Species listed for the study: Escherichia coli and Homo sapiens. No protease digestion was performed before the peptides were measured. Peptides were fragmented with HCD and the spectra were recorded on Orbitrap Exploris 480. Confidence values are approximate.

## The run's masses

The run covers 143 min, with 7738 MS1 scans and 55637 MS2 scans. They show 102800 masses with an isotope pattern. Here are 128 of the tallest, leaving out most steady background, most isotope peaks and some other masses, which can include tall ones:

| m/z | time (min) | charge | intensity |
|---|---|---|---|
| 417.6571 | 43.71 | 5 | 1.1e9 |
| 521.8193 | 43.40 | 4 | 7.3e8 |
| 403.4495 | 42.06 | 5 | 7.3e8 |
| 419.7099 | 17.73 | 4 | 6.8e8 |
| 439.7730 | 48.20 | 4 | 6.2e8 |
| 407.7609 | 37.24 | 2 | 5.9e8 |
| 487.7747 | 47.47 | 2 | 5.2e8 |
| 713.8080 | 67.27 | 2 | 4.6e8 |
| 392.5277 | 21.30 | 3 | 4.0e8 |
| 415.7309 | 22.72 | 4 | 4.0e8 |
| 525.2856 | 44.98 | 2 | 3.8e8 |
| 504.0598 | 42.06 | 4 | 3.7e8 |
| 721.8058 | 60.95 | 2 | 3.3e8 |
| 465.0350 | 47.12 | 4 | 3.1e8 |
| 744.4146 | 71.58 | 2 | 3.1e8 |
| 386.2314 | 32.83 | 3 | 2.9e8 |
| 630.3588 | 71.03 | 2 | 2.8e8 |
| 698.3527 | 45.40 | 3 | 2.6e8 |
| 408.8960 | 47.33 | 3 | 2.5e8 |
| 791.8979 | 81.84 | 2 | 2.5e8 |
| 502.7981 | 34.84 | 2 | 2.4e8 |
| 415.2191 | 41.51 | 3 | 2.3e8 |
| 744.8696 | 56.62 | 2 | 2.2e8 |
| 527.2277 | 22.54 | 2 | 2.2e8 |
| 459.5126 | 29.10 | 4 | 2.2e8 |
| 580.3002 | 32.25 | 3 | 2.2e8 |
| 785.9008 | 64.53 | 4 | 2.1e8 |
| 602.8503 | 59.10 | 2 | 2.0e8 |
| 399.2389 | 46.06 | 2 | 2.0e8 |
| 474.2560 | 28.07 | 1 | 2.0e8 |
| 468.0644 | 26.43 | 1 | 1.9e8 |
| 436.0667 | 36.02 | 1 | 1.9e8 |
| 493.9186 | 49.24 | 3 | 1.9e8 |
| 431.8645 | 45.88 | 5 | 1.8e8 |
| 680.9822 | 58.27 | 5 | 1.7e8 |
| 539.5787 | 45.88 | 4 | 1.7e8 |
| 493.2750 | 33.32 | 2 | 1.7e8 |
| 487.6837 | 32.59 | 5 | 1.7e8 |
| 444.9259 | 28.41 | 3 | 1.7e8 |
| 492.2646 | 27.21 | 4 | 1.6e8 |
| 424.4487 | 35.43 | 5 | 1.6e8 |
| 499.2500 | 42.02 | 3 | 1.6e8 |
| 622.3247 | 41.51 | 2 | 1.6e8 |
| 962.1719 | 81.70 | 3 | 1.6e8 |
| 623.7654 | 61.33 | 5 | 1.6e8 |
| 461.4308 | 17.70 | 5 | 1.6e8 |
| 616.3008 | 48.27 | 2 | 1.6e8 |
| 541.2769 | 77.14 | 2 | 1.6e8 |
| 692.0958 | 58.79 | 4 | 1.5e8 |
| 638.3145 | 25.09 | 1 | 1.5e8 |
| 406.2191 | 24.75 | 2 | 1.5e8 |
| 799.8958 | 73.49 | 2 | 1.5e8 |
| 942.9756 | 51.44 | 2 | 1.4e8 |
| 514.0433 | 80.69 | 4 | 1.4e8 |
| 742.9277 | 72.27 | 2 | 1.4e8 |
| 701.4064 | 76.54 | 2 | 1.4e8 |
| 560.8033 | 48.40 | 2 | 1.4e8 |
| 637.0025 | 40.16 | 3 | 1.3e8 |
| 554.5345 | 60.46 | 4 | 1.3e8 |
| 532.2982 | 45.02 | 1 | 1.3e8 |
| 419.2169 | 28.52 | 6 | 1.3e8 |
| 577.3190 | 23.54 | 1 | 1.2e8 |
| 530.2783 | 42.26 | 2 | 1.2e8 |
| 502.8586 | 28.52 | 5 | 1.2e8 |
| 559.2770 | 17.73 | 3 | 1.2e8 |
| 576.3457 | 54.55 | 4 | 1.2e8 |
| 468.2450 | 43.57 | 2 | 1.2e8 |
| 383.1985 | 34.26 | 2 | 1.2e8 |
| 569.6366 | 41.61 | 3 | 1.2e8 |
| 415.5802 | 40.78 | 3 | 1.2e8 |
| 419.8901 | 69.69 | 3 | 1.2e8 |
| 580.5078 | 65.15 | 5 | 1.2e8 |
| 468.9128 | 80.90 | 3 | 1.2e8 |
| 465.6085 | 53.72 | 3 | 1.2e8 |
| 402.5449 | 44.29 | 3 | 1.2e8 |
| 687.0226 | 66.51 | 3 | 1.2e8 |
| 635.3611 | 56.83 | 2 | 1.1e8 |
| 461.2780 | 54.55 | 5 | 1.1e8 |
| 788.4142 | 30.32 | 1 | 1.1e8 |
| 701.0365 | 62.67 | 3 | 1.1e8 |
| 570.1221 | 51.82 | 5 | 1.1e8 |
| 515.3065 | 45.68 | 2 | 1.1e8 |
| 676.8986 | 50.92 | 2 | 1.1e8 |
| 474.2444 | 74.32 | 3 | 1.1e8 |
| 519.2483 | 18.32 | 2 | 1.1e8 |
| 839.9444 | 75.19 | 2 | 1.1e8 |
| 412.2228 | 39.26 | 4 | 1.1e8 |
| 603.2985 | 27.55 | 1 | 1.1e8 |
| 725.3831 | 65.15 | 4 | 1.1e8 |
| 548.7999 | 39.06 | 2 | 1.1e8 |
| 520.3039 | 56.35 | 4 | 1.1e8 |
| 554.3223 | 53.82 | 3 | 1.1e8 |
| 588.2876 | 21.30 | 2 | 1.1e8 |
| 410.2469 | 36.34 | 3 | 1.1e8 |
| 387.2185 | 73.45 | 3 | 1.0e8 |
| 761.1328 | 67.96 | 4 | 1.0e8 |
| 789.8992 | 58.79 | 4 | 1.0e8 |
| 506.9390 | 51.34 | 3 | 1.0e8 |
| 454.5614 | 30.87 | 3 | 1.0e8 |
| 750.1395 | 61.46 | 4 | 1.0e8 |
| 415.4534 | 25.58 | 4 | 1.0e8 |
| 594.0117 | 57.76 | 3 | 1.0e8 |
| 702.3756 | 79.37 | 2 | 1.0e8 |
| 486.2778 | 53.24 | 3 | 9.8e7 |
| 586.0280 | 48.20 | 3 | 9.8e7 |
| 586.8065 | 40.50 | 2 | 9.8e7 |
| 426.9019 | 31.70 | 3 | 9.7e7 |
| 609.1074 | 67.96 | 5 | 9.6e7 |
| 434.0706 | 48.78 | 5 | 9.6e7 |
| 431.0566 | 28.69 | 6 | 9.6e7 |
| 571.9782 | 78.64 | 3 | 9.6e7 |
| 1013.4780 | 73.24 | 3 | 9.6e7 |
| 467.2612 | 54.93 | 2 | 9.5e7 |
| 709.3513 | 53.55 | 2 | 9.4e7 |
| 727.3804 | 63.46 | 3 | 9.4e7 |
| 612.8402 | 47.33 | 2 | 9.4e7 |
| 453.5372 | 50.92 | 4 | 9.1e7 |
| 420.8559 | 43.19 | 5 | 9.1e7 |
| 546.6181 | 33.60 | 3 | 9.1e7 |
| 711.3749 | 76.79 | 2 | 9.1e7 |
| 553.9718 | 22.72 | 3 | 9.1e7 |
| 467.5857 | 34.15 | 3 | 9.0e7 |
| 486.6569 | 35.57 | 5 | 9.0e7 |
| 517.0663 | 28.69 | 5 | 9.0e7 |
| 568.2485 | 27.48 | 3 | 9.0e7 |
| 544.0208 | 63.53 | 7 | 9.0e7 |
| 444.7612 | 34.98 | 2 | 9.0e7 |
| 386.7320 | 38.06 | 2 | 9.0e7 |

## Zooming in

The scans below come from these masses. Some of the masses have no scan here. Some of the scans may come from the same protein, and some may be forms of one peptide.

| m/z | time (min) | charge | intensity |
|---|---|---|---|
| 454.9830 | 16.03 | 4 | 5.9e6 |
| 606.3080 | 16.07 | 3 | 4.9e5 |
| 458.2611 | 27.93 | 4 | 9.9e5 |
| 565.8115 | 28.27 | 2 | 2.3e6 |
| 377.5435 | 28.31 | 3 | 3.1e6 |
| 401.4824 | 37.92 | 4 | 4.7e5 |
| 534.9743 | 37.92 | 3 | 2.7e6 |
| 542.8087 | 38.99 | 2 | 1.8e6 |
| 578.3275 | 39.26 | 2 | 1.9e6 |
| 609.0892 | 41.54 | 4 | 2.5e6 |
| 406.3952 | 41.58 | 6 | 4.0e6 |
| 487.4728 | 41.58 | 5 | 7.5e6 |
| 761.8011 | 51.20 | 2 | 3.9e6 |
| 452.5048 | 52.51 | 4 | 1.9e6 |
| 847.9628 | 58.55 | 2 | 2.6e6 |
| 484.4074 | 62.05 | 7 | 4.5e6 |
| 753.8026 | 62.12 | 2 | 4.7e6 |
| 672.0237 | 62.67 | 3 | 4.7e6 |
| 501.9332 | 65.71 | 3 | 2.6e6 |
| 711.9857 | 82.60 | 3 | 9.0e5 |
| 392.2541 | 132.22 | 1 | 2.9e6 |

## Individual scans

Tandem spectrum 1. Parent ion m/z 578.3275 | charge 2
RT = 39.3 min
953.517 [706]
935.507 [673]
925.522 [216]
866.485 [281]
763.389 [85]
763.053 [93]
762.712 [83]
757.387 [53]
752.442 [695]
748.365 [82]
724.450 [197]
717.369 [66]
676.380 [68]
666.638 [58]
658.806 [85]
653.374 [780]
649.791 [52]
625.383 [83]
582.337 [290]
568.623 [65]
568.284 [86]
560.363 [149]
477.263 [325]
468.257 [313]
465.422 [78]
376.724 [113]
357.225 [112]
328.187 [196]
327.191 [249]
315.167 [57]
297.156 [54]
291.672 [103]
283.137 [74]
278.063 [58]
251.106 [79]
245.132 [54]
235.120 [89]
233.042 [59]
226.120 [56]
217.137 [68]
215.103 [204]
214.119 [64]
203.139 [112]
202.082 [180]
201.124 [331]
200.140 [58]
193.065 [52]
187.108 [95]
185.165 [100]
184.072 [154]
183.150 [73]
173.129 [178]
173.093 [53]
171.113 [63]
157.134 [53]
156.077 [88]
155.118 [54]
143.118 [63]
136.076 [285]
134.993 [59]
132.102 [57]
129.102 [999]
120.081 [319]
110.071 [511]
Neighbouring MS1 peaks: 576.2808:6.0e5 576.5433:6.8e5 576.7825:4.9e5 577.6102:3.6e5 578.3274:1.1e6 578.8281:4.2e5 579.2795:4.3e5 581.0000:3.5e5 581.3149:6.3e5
Possible peptides: {"RLSPQAVNSIA": "probable, 90%"}
Protein: Sorcin (SRI, P30626)
Marked peaks: 143.118 is int. AV-28, 171.113 is int. AV, 173.129 is int. LS-28, 184.072 is int. NS-18, 201.124 is int. LS, 202.082 is int. NS, 203.139 is y2, 214.119 is int. VN, 226.120 is int. PQ, 291.672 is b5^2, 297.156 is int. PQA, 315.167 is int. NSI, 327.191 is b6^2, 357.225 is b3, 376.724 is b7^2, 468.257 is b9-18^2, 477.263 is b9^2, 582.337 is b5, 625.383 is a6, 653.374 is b6, 724.450 is a7, 752.442 is b7, 866.485 is b8, 925.522 is a9, 935.507 is b9-18, 953.517 is b9

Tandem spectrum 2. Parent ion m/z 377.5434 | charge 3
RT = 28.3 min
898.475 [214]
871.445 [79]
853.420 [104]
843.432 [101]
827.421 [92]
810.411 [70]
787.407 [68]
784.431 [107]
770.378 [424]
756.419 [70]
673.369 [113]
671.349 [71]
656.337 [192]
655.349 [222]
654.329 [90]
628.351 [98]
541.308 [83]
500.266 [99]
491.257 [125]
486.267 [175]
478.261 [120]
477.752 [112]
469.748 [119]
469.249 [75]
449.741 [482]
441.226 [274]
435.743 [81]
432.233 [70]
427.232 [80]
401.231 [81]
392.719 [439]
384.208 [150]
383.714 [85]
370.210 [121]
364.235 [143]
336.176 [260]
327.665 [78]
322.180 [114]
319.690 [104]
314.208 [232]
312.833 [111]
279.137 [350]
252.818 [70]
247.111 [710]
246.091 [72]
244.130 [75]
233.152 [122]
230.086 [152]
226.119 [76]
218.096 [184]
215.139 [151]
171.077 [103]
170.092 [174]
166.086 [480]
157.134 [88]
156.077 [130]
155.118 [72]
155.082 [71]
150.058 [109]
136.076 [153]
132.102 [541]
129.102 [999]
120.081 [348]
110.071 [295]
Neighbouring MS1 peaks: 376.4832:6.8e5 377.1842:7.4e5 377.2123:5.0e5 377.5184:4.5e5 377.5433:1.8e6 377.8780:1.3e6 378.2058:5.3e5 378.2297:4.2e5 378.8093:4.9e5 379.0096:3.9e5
Possible peptides: {"KDAERAINTL": "confident, 99%"}
Protein: ELAV-like protein 1 (ELAVL1, Q15717)
Marked peaks: 132.102 is y1, 215.139 is y2-18, 226.119 is b2-18, 233.152 is y2, 244.130 is b2, 327.665 is b6-17^2, 336.176 is b6^2, 383.714 is b7-18^2, 384.208 is b7-17^2, 392.719 is b7^2, 435.743 is y8-17^2, 441.226 is b8-17^2, 449.741 is b8^2, 491.257 is b9-18^2, 500.266 is b9^2, 654.329 is b6-17, 671.349 is b6, 784.431 is b7, 898.475 is b8

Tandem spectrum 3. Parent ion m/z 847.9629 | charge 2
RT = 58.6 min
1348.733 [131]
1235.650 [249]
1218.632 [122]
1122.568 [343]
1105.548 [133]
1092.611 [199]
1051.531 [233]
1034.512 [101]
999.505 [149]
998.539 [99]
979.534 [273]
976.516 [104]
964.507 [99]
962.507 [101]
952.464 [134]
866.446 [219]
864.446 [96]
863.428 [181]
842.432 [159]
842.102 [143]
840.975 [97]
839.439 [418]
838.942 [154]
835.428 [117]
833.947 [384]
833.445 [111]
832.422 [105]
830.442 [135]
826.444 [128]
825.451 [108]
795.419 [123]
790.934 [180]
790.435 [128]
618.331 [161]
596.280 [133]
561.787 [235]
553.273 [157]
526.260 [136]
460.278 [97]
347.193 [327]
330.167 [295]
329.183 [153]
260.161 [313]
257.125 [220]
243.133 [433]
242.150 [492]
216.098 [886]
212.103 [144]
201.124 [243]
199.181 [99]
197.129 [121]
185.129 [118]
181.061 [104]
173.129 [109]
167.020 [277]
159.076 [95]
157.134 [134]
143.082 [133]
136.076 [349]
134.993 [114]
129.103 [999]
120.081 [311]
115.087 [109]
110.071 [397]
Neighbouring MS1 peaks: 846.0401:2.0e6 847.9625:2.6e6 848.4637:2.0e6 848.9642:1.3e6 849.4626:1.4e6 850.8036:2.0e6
Possible peptides: {"AANPNQNKNVALLSQL": "confident, 99%"}
Protein: ELAV-like protein 1 (ELAVL1, Q15717)
Marked peaks: 115.087 is a2, 143.082 is b2, 242.150 is y2-18, 243.133 is y2-17, 257.125 is b3, 260.161 is y2, 329.183 is y3-18, 330.167 is y3-17, 347.193 is y3, 460.278 is y4, 553.273 is b11-17^2, 561.787 is b11^2, 596.280 is b6, 618.331 is b12^2, 952.464 is b9, 1034.512 is b10-17, 1051.531 is b10, 1105.548 is b11-17, 1122.568 is b11, 1218.632 is b12-17, 1235.650 is b12, 1348.733 is b13

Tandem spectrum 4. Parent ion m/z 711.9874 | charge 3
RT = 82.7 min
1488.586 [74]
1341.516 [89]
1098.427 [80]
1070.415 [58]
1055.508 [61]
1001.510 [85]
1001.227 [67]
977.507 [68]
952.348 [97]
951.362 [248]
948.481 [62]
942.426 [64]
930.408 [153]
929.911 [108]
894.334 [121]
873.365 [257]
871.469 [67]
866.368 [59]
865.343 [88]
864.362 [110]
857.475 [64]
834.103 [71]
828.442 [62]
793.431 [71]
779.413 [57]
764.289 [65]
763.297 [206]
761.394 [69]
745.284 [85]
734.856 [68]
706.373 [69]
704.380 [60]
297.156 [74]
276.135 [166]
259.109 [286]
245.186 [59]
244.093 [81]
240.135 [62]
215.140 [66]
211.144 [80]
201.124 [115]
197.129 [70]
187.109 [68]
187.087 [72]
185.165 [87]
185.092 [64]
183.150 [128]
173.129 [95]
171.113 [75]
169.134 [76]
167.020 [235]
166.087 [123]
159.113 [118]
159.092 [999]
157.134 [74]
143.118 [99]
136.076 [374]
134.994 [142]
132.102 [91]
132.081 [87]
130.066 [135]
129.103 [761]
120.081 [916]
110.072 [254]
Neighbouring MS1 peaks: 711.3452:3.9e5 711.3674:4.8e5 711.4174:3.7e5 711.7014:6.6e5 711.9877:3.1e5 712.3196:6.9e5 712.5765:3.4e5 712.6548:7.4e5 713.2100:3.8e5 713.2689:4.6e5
Possible peptides: {"DRDMSGTMGFNEFKELWA": "probable, 90%"}
Protein: Sorcin (SRI, P30626)
Marked peaks: 120.081 is F immonium, 159.092 is W immonium, 276.135 is y2, 745.284 is b7-18, 763.297 is b7, 793.431 is y6, 864.362 is b15-18^2, 873.365 is b15^2, 894.334 is b8, 929.911 is b16^2, 930.408 is b16^2 isotope, 951.362 is b9, 1098.427 is b10, 1341.516 is b12, 1488.586 is b13

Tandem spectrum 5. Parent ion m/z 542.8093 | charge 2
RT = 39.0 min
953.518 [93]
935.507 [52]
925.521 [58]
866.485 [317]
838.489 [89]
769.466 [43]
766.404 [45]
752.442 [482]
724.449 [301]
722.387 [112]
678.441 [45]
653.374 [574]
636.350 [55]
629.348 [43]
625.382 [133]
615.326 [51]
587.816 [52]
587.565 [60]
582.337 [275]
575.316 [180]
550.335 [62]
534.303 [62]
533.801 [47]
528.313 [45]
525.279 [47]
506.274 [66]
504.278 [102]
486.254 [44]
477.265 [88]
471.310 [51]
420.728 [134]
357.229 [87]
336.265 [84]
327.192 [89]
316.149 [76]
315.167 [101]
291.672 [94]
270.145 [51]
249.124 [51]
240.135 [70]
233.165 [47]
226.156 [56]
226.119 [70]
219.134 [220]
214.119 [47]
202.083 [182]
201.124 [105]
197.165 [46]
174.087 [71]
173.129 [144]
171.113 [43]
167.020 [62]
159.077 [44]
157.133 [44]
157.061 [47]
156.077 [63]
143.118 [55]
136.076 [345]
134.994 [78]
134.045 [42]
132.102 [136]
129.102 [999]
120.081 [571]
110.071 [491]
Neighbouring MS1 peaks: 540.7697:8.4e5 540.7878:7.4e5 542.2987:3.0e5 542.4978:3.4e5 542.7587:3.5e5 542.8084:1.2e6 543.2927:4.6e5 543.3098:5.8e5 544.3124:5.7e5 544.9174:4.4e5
Against scan 1, the neutral mass is about 71.04 Da lighter. Shared peaks include scan 1's b5, b5^2, b6, b6^2, b7, b8, b9 and b9^2. Moved by the same mass: that scan's y2 to 132.102 (y1 here).
Possible peptides: {"RLSPQAVNSI": "confident, 99%"}
Protein: Sorcin (SRI, P30626)
Marked peaks: 132.102 is y1, 201.124 is y2-18, 219.134 is y2, 291.672 is b5^2, 315.167 is y3-18, 316.149 is y3-17, 327.192 is b6^2, 357.229 is b3, 477.265 is b9^2, 486.254 is y5-17, 533.801 is p-18^2, 534.303 is p-18^2 isotope, 582.337 is b5, 625.382 is a6, 636.350 is b6-17, 653.374 is b6, 724.449 is a7, 752.442 is b7, 838.489 is a8, 866.485 is b8, 925.521 is a9, 935.507 is b9-18, 953.518 is b9

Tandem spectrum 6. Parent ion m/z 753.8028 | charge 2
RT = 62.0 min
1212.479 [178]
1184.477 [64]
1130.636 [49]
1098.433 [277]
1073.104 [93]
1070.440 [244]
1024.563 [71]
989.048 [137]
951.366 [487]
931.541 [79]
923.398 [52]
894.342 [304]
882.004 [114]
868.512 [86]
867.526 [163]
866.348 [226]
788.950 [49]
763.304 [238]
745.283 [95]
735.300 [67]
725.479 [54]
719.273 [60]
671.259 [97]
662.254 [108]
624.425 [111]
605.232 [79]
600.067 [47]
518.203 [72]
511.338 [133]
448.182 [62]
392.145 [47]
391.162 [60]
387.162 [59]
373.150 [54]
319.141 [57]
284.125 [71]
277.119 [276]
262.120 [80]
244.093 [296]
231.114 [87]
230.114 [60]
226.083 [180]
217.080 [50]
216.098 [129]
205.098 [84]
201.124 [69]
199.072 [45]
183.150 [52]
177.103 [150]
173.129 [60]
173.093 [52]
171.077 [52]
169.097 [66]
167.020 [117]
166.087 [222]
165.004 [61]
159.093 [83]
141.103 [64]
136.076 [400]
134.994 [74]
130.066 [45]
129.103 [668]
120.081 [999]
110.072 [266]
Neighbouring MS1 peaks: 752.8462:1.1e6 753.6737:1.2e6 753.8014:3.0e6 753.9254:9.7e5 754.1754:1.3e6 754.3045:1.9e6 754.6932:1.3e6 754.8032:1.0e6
Relative to scan 4, the neutral mass is about 627.35 Da lighter. Shared peaks include scan 4's b7, b8, b9 and b10. Shifted by that mass: scan 4's y6 to 166.087 (y1 here).
Possible peptides: {"DRDMSGTMGFNEF": "confident, 99%"}
Protein: Sorcin (SRI, P30626)
Marked peaks: 120.081 is F immonium, 166.087 is y1, 177.103 is int. GF-28, 205.098 is int. GF, 216.098 is int. NE-28, 226.083 is int. NE-18, 244.093 is int. NE, 262.120 is int. FN, 277.119 is y2-18, 319.141 is int. GFN, 373.150 is b7-18^2, 387.162 is b3, 391.162 is y3-18, 392.145 is y3-17, 448.182 is int. GFNE, 518.203 is b4, 605.232 is b5, 662.254 is b6, 671.259 is b12^2, 745.283 is p-17^2, 763.304 is b7, 866.348 is a8, 894.342 is b8, 951.366 is b9, 1070.440 is a10, 1098.433 is b10, 1184.477 is a11, 1212.479 is b11

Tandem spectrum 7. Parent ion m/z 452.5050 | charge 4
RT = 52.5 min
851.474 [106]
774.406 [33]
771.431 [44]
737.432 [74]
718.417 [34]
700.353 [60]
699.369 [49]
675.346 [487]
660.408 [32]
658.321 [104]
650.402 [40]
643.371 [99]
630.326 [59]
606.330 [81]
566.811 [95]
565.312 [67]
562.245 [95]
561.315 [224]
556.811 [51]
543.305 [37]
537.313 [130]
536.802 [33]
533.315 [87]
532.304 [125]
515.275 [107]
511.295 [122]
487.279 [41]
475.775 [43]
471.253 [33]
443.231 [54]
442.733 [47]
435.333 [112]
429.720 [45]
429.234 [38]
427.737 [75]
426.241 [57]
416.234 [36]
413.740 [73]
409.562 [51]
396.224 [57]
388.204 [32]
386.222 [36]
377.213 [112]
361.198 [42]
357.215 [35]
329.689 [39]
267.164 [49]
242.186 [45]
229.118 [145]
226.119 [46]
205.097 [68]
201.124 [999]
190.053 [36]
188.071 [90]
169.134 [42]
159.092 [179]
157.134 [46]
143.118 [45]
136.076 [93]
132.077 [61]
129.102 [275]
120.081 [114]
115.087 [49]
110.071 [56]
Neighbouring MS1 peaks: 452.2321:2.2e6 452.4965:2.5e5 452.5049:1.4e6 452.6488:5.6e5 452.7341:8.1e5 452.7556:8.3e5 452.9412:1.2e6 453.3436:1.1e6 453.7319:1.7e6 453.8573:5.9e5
Possible peptides: {"GFRLSPQAVNSIAKRY": "confident, 99%"}
Protein: Sorcin (SRI, P30626)
Marked peaks: 120.081 is F immonium, 136.076 is Y immonium, 205.097 is b2, 329.689 is b6^2, 361.198 is b3, 396.224 is int. PQAV, 416.234 is y11^3, 426.241 is y7^2, 429.234 is b8^2, 475.775 is y8^2, 511.295 is y9^2, 537.313 is y4, 543.305 is b5-18, 561.315 is b5, 566.811 is y10-17^2, 650.402 is y5, 737.432 is y6, 851.474 is y7

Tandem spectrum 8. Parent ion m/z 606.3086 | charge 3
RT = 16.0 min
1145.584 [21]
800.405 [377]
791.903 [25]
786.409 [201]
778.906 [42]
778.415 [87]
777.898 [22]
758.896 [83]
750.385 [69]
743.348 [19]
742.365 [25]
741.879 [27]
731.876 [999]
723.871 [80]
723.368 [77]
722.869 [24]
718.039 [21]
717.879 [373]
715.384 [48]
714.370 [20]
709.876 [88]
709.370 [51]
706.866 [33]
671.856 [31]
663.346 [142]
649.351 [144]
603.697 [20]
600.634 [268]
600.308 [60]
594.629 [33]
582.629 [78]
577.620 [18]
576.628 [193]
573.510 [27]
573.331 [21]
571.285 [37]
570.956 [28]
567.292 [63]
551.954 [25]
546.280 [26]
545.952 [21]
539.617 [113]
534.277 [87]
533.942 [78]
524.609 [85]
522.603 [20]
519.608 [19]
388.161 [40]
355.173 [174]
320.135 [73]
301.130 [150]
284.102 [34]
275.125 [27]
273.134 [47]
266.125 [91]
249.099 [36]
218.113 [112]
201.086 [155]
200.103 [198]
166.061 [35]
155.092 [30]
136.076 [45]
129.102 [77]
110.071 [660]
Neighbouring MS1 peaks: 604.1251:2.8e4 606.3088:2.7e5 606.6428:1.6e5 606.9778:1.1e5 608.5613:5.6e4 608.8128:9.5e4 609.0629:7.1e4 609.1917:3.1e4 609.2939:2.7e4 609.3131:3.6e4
Possible peptides: {"YHSPARRFGGPVHHQA": "probable, 90%"}
Protein: ELAV-like protein 1 (ELAVL1, Q15717)
Marked peaks: 110.071 is H immonium, 136.076 is Y immonium, 200.103 is y2-18, 201.086 is y2-17, 218.113 is y2, 266.125 is int. HQ, 273.134 is a2, 275.125 is int. HH, 301.130 is b2, 355.173 is y3, 388.161 is b3, 551.954 is y15^3, 600.308 is p-18^3, 600.634 is p-17^3, 663.346 is b12^2, 706.866 is y13-17^2, 715.384 is y13^2, 722.869 is b13-18^2, 723.368 is b13-17^2, 723.871 is b13-17^2 isotope, 731.876 is b13^2, 750.385 is y14-17^2, 758.896 is y14^2, 800.405 is b14^2

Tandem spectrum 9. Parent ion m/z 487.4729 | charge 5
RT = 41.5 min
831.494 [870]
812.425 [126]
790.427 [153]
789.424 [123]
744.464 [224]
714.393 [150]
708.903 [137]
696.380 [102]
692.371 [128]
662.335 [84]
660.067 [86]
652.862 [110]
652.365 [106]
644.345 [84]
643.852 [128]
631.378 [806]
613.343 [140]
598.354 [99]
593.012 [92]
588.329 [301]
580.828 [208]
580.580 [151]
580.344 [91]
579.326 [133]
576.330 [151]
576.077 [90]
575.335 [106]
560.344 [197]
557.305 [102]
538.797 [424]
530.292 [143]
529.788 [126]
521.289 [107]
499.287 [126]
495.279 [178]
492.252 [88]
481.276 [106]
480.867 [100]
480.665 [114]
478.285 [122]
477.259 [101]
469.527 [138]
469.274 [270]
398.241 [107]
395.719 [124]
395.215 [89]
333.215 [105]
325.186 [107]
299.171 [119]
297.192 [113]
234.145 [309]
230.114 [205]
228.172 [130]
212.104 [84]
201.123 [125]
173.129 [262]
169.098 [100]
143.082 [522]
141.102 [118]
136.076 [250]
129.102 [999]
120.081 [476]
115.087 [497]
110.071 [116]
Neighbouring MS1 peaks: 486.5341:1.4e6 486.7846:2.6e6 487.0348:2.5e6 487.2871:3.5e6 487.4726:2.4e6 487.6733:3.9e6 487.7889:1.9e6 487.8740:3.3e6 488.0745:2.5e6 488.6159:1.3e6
Possible peptides: {"NGYRLGDKILQVSFKTNKSHK": "probable, 90%"}
Protein: ELAV-like protein 1 (ELAVL1, Q15717)
Marked peaks: 110.071 is H immonium, 120.081 is F immonium, 129.102 is y1-18, 136.076 is Y immonium, 495.279 is y8^2, 529.788 is y9-18^2, 530.292 is y9-17^2, 538.797 is y9^2, 557.305 is b10-17^2, 579.326 is y10-18^2, 588.329 is y10^2, 613.343 is y5, 643.852 is y11-17^2, 652.365 is y11^2, 652.862 is y11^2 isotope, 696.380 is y6-18, 708.903 is y12^2, 714.393 is y6

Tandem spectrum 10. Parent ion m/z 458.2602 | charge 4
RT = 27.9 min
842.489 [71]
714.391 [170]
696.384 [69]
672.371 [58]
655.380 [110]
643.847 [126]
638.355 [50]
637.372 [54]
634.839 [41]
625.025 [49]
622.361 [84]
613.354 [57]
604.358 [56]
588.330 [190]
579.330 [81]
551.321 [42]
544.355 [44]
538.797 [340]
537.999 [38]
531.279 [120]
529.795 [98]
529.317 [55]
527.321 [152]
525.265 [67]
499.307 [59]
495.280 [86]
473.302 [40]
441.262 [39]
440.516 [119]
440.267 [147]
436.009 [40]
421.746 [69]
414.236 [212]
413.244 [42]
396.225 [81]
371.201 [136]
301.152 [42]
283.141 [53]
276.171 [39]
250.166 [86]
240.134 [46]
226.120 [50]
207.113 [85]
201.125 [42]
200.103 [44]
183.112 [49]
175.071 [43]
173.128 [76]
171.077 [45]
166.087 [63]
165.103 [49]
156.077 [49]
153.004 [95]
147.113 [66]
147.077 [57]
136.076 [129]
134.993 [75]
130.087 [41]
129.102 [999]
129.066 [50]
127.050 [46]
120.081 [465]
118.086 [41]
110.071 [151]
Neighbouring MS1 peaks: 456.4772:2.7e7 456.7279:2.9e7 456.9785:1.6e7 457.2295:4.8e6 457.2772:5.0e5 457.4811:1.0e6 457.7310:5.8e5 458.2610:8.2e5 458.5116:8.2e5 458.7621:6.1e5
Relative to scan 9, the neutral mass is about 603.32 Da lighter. Shared peaks include that scan's y6, y8^2, y9^2 and y10^2.
Possible peptides: {"GDKILQVSFKTNKSHK": "confident, 99%"}
Protein: ELAV-like protein 1 (ELAVL1, Q15717)
Marked peaks: 110.071 is H immonium, 120.081 is F immonium, 129.102 is y1-18, 130.087 is y1-17, 147.113 is y1, 276.171 is int. FK, 283.141 is b3-18, 301.152 is b3, 371.201 is y3, 396.225 is b4-18, 414.236 is b4, 421.746 is y7^2, 495.280 is y8^2, 499.307 is y4, 527.321 is b5, 529.795 is y9-18^2, 538.797 is y9^2, 579.330 is y10-18^2, 588.330 is y10^2, 637.372 is b6-18, 638.355 is b6-17, 643.847 is y11-17^2, 655.380 is b6, 696.384 is y6-18, 714.391 is y6, 842.489 is y7

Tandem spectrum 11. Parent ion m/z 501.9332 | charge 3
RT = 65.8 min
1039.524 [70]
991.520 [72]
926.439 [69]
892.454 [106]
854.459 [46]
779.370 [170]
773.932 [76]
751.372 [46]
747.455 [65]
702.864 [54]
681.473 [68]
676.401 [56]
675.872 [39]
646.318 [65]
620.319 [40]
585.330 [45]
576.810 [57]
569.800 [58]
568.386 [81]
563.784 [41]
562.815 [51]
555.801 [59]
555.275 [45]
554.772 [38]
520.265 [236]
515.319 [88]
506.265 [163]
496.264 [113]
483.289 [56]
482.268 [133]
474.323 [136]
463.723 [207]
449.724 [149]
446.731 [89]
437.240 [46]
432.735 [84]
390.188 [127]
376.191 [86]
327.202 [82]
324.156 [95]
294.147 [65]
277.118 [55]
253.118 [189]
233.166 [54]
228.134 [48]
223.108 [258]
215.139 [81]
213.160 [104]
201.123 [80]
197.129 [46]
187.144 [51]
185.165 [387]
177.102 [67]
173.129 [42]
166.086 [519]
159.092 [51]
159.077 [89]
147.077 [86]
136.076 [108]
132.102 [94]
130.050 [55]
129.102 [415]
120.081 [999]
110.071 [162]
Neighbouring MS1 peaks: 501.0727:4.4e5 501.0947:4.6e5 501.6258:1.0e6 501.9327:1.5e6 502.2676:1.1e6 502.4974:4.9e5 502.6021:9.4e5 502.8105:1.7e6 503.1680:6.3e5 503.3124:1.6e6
Possible peptides: {"VLNGWRQHFISF": "confident, 99%"}
Protein: Sorcin (SRI, P30626)
Marked peaks: 110.071 is H immonium, 120.081 is F immonium, 159.092 is W immonium, 166.086 is y1, 185.165 is a2, 213.160 is b2, 253.118 is y2, 327.202 is b3, 496.264 is b8^2, 569.800 is b9^2, 646.318 is y10^2, 702.864 is y11^2, 854.459 is b7, 991.520 is b8

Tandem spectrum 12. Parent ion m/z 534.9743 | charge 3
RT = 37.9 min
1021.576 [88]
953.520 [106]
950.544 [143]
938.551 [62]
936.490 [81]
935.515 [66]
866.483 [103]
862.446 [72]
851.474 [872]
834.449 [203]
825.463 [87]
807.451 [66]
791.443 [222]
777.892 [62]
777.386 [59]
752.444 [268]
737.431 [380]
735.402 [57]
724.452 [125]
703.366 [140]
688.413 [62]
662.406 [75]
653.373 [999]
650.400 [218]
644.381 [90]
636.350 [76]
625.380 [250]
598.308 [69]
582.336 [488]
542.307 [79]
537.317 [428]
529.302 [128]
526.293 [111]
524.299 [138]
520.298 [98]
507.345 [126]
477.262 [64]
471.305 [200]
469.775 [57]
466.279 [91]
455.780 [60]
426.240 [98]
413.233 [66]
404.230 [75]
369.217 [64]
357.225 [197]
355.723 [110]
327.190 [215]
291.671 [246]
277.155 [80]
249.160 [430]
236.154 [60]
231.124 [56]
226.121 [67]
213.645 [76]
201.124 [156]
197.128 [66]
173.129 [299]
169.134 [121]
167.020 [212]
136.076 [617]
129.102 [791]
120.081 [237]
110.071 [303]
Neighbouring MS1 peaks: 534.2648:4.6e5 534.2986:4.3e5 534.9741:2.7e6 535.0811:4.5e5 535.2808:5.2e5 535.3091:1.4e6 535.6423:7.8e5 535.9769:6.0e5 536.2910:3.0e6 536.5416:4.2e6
Compared with scan 7, this peptide measures about 204.09 Da lighter. Shared peaks include that scan's y4, y5, y6, y7 and y7^2. Shifted by that mass, divided by the ion's charge: scan 7's b5 to 357.225 (b3 here), b8^2 to 327.190 (b6^2 here).
Possible peptides: {"RLSPQAVNSIAKRY": "confident, 99%"}
Protein: Sorcin (SRI, P30626)
Marked peaks: 136.076 is Y immonium, 173.129 is int. LS-28, 201.124 is int. LS, 291.671 is b5^2, 327.190 is b6^2, 357.225 is b3, 369.217 is y6^2, 426.240 is y7^2, 466.279 is y3, 477.262 is b9^2, 529.302 is p-17^3, 537.317 is y4, 582.336 is b5, 625.380 is a6, 636.350 is b6-17, 650.400 is y5, 653.373 is b6, 724.452 is a7, 737.431 is y6, 752.444 is b7, 834.449 is y7-17, 851.474 is y7, 866.483 is b8, 935.515 is b9-18, 936.490 is b9-17, 950.544 is y8, 953.520 is b9, 1021.576 is y9

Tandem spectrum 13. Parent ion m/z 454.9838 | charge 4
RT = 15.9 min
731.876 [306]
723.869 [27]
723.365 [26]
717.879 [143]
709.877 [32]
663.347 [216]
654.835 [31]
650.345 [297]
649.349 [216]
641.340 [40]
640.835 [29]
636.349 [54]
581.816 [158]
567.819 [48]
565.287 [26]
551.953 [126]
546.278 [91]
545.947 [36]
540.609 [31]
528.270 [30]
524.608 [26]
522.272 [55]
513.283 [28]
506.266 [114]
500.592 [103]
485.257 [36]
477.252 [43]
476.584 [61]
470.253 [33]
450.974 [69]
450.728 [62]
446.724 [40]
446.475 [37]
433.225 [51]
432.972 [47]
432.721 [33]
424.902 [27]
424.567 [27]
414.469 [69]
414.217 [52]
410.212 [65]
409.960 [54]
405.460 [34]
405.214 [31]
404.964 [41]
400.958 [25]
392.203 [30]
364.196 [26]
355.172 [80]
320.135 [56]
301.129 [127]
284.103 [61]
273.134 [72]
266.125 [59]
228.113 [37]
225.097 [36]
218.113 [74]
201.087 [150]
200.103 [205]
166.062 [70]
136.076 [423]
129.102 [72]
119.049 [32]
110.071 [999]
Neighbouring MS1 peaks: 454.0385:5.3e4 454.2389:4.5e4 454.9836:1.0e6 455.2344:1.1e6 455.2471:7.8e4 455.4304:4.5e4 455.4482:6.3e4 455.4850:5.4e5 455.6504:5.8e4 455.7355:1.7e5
The same neutral mass as scan 8, in a different charge state and at about the same time. Recurring here: scan 8's b2, b12^2, b13^2, y2, y3 and y15^3.
Possible peptides: {"YHSPARRFGGPVHHQA": "probable, 90%"}
Protein: ELAV-like protein 1 (ELAVL1, Q15717)
Marked peaks: 110.071 is H immonium, 136.076 is Y immonium, 200.103 is y2-18, 201.087 is y2-17, 218.113 is y2, 225.097 is int. HS, 266.125 is int. HQ, 273.134 is a2, 301.129 is b2, 355.172 is y3, 414.217 is y15^4, 414.469 is y15^4 isotope, 450.728 is p-17^4, 450.974 is p-17^4 isotope, 477.252 is y13^3, 506.266 is y14^3, 551.953 is y15^3, 565.287 is b10^2, 654.835 is b12-17^2, 663.347 is b12^2, 723.365 is b13-17^2, 723.869 is b13-17^2 isotope, 731.876 is b13^2

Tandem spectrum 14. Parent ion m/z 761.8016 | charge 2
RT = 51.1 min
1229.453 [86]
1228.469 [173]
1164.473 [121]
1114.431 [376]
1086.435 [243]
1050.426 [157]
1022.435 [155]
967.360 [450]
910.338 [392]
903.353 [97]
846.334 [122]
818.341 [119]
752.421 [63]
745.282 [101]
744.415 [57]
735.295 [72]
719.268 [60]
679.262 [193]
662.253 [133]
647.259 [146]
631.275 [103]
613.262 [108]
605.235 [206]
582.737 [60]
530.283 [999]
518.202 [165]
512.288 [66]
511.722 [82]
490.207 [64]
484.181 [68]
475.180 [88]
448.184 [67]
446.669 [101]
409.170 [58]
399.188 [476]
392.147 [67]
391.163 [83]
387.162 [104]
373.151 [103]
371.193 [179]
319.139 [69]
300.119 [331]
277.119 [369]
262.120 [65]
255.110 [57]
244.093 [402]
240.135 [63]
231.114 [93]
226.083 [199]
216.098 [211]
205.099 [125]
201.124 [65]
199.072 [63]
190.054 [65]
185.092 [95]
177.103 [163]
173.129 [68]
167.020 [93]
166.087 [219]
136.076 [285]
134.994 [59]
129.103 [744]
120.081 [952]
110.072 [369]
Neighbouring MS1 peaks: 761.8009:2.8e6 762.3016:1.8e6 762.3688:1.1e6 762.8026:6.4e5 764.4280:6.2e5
Compared with scan 6, the neutral mass is about 16.00 Da heavier. Recurring here: scan 6's b3, b4, b5, b6 and y1. Moved by the same mass, divided by the ion's charge: scan 6's b8 to 910.338, b9 to 967.360, b10 to 1114.431, b11 to 1228.469, b12^2 to 679.262.
Possible peptides: {"DRDMSGTM(ox)GFNEF": "confident, 99%"}
Protein: Sorcin (SRI, P30626)
Marked peaks: 120.081 is F immonium, 166.087 is y1, 255.110 is b2-17, 277.119 is y2-18, 319.139 is int. GFN, 373.151 is b7-18^2, 387.162 is b3, 391.163 is y3-18, 392.147 is y3-17, 409.170 is y3, 446.669 is b8-18^2, 448.184 is int. GFNE, 475.180 is b9-18^2, 484.181 is b9^2, 490.207 is a4, 518.202 is b4, 605.235 is b5, 613.262 is y5, 662.253 is b6, 679.262 is b12^2, 745.282 is b7-18, 910.338 is b8, 967.360 is b9, 1050.426 is b10-64, 1086.435 is a10, 1114.431 is b10, 1164.473 is b11-64, 1228.469 is b11

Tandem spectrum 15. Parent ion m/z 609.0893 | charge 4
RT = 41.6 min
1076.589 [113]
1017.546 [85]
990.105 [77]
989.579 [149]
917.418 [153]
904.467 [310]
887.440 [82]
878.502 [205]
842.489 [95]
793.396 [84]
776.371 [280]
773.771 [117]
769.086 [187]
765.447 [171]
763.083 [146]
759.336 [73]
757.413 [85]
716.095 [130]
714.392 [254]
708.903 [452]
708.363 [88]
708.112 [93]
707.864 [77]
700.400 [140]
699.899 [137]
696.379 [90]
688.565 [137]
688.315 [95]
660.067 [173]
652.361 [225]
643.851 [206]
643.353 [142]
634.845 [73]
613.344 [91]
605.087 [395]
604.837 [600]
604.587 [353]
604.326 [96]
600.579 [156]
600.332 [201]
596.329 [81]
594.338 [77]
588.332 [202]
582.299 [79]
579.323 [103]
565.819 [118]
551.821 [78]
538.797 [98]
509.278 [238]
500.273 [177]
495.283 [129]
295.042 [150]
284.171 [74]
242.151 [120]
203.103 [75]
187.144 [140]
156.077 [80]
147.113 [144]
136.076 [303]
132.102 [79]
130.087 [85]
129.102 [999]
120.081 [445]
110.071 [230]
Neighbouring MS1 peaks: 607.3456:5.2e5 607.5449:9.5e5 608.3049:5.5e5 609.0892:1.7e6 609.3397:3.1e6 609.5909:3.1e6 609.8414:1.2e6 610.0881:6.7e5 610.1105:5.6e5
Same neutral mass as scan 9, in a different charge state and at about the same time. Shared peaks include that scan's y5, y6, y8^2, y9^2, y10^2, y11^2 and y12^2.
Possible peptides: {"NGYRLGDKILQVSFKTNKSHK": "confident, 99%"}
Protein: ELAV-like protein 1 (ELAVL1, Q15717)
Marked peaks: 110.071 is H immonium, 120.081 is F immonium, 129.102 is y1-18, 130.087 is y1-17, 136.076 is Y immonium, 147.113 is y1, 242.151 is int. LQ, 284.171 is y2, 495.283 is y8^2, 500.273 is b9-18^2, 509.278 is b9^2, 538.797 is y9^2, 565.819 is b10^2, 579.323 is y10-18^2, 588.332 is y10^2, 604.326 is b5, 604.587 is p-18^4, 604.837 is p-17^4, 605.087 is p-17^4 isotope, 613.344 is y5, 643.353 is y11-18^2, 643.851 is y11-17^2, 652.361 is y11^2, 696.379 is y6-18, 699.899 is y12-18^2, 700.400 is y12-18^2 isotope, 708.903 is y12^2, 714.392 is y6, 763.083 is b20^3, 765.447 is y13^2, 773.771 is y20^3, 776.371 is b7, 842.489 is y7, 878.502 is y15-17^2, 887.440 is b8-17, 904.467 is b8, 1017.546 is b9, 1076.589 is y9

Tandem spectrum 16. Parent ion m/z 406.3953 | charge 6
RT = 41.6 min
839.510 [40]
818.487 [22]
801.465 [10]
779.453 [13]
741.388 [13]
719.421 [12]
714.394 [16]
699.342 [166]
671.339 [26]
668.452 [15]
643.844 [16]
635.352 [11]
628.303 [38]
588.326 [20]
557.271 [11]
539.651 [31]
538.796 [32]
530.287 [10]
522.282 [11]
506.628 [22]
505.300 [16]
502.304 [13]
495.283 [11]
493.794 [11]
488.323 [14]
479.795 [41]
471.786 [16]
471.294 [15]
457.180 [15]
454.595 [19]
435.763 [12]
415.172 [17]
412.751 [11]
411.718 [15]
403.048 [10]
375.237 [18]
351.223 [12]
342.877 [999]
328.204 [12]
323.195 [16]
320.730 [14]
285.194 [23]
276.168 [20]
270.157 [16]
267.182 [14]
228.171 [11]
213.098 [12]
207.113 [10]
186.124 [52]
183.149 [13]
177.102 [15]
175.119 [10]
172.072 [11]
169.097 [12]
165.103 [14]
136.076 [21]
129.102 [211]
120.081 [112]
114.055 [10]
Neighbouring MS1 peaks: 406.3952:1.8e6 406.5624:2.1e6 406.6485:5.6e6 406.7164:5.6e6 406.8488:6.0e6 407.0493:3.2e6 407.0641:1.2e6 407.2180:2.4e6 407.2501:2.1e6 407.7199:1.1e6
The same neutral mass as scan 9, in a different charge state and at about the same time. Shared peaks include scan 9's y6, y8^2, y9^2 and y10^2.
Possible peptides: {"NGYRLGDKILQVSFKTNKSHK": "probable, 90%"}
Protein: ELAV-like protein 1 (ELAVL1, Q15717)
Marked peaks: 120.081 is F immonium, 129.102 is y1-18, 136.076 is Y immonium, 172.072 is b2, 177.102 is y3-18^2, 495.283 is y8^2, 530.287 is y9-17^2, 538.796 is y9^2, 588.326 is y10^2, 643.844 is y11-17^2, 714.394 is y6

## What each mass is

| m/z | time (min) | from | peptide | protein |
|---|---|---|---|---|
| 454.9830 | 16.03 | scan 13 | YHSPARRFGGPVHHQA | ELAVL1 |
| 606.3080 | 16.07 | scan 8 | YHSPARRFGGPVHHQA | ELAVL1 |
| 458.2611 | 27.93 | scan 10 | GDKILQVSFKTNKSHK | ELAVL1 |
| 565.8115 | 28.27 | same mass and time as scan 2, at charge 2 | KDAERAINTL | ELAVL1 |
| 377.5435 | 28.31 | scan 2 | KDAERAINTL | ELAVL1 |
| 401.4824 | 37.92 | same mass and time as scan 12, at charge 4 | RLSPQAVNSIAKRY | SRI |
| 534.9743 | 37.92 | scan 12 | RLSPQAVNSIAKRY | SRI |
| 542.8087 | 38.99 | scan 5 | RLSPQAVNSI | SRI |
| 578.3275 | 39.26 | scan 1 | RLSPQAVNSIA | SRI |
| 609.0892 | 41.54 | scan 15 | NGYRLGDKILQVSFKTNKSHK | ELAVL1 |
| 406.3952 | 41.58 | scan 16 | NGYRLGDKILQVSFKTNKSHK | ELAVL1 |
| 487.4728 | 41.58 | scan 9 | NGYRLGDKILQVSFKTNKSHK | ELAVL1 |
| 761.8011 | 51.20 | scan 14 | DRDMSGTM(ox)GFNEF | SRI |
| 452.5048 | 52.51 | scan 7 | GFRLSPQAVNSIAKRY | SRI |
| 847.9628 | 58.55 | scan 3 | AANPNQNKNVALLSQL | ELAVL1 |
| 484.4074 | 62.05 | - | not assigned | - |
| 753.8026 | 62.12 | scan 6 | DRDMSGTMGFNEF | SRI |
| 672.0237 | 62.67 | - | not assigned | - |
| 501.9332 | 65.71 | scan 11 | VLNGWRQHFISF | SRI |
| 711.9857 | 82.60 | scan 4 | DRDMSGTMGFNEFKELWA | SRI |
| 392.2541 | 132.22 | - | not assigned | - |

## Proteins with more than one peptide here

- Scans 1, 4, 5, 6, 7, 11, 12 and 14: 7 peptides of Sorcin (SRI, P30626). These scans cover residues 83-112 and 133-148 of its 198 residues.
- Scans 2, 3, 8, 9, 10, 13, 15 and 16: 5 peptides of ELAV-like protein 1 (ELAVL1, Q15717). These scans cover residues 72-81, 184-215 and 306-326 of its 326 residues.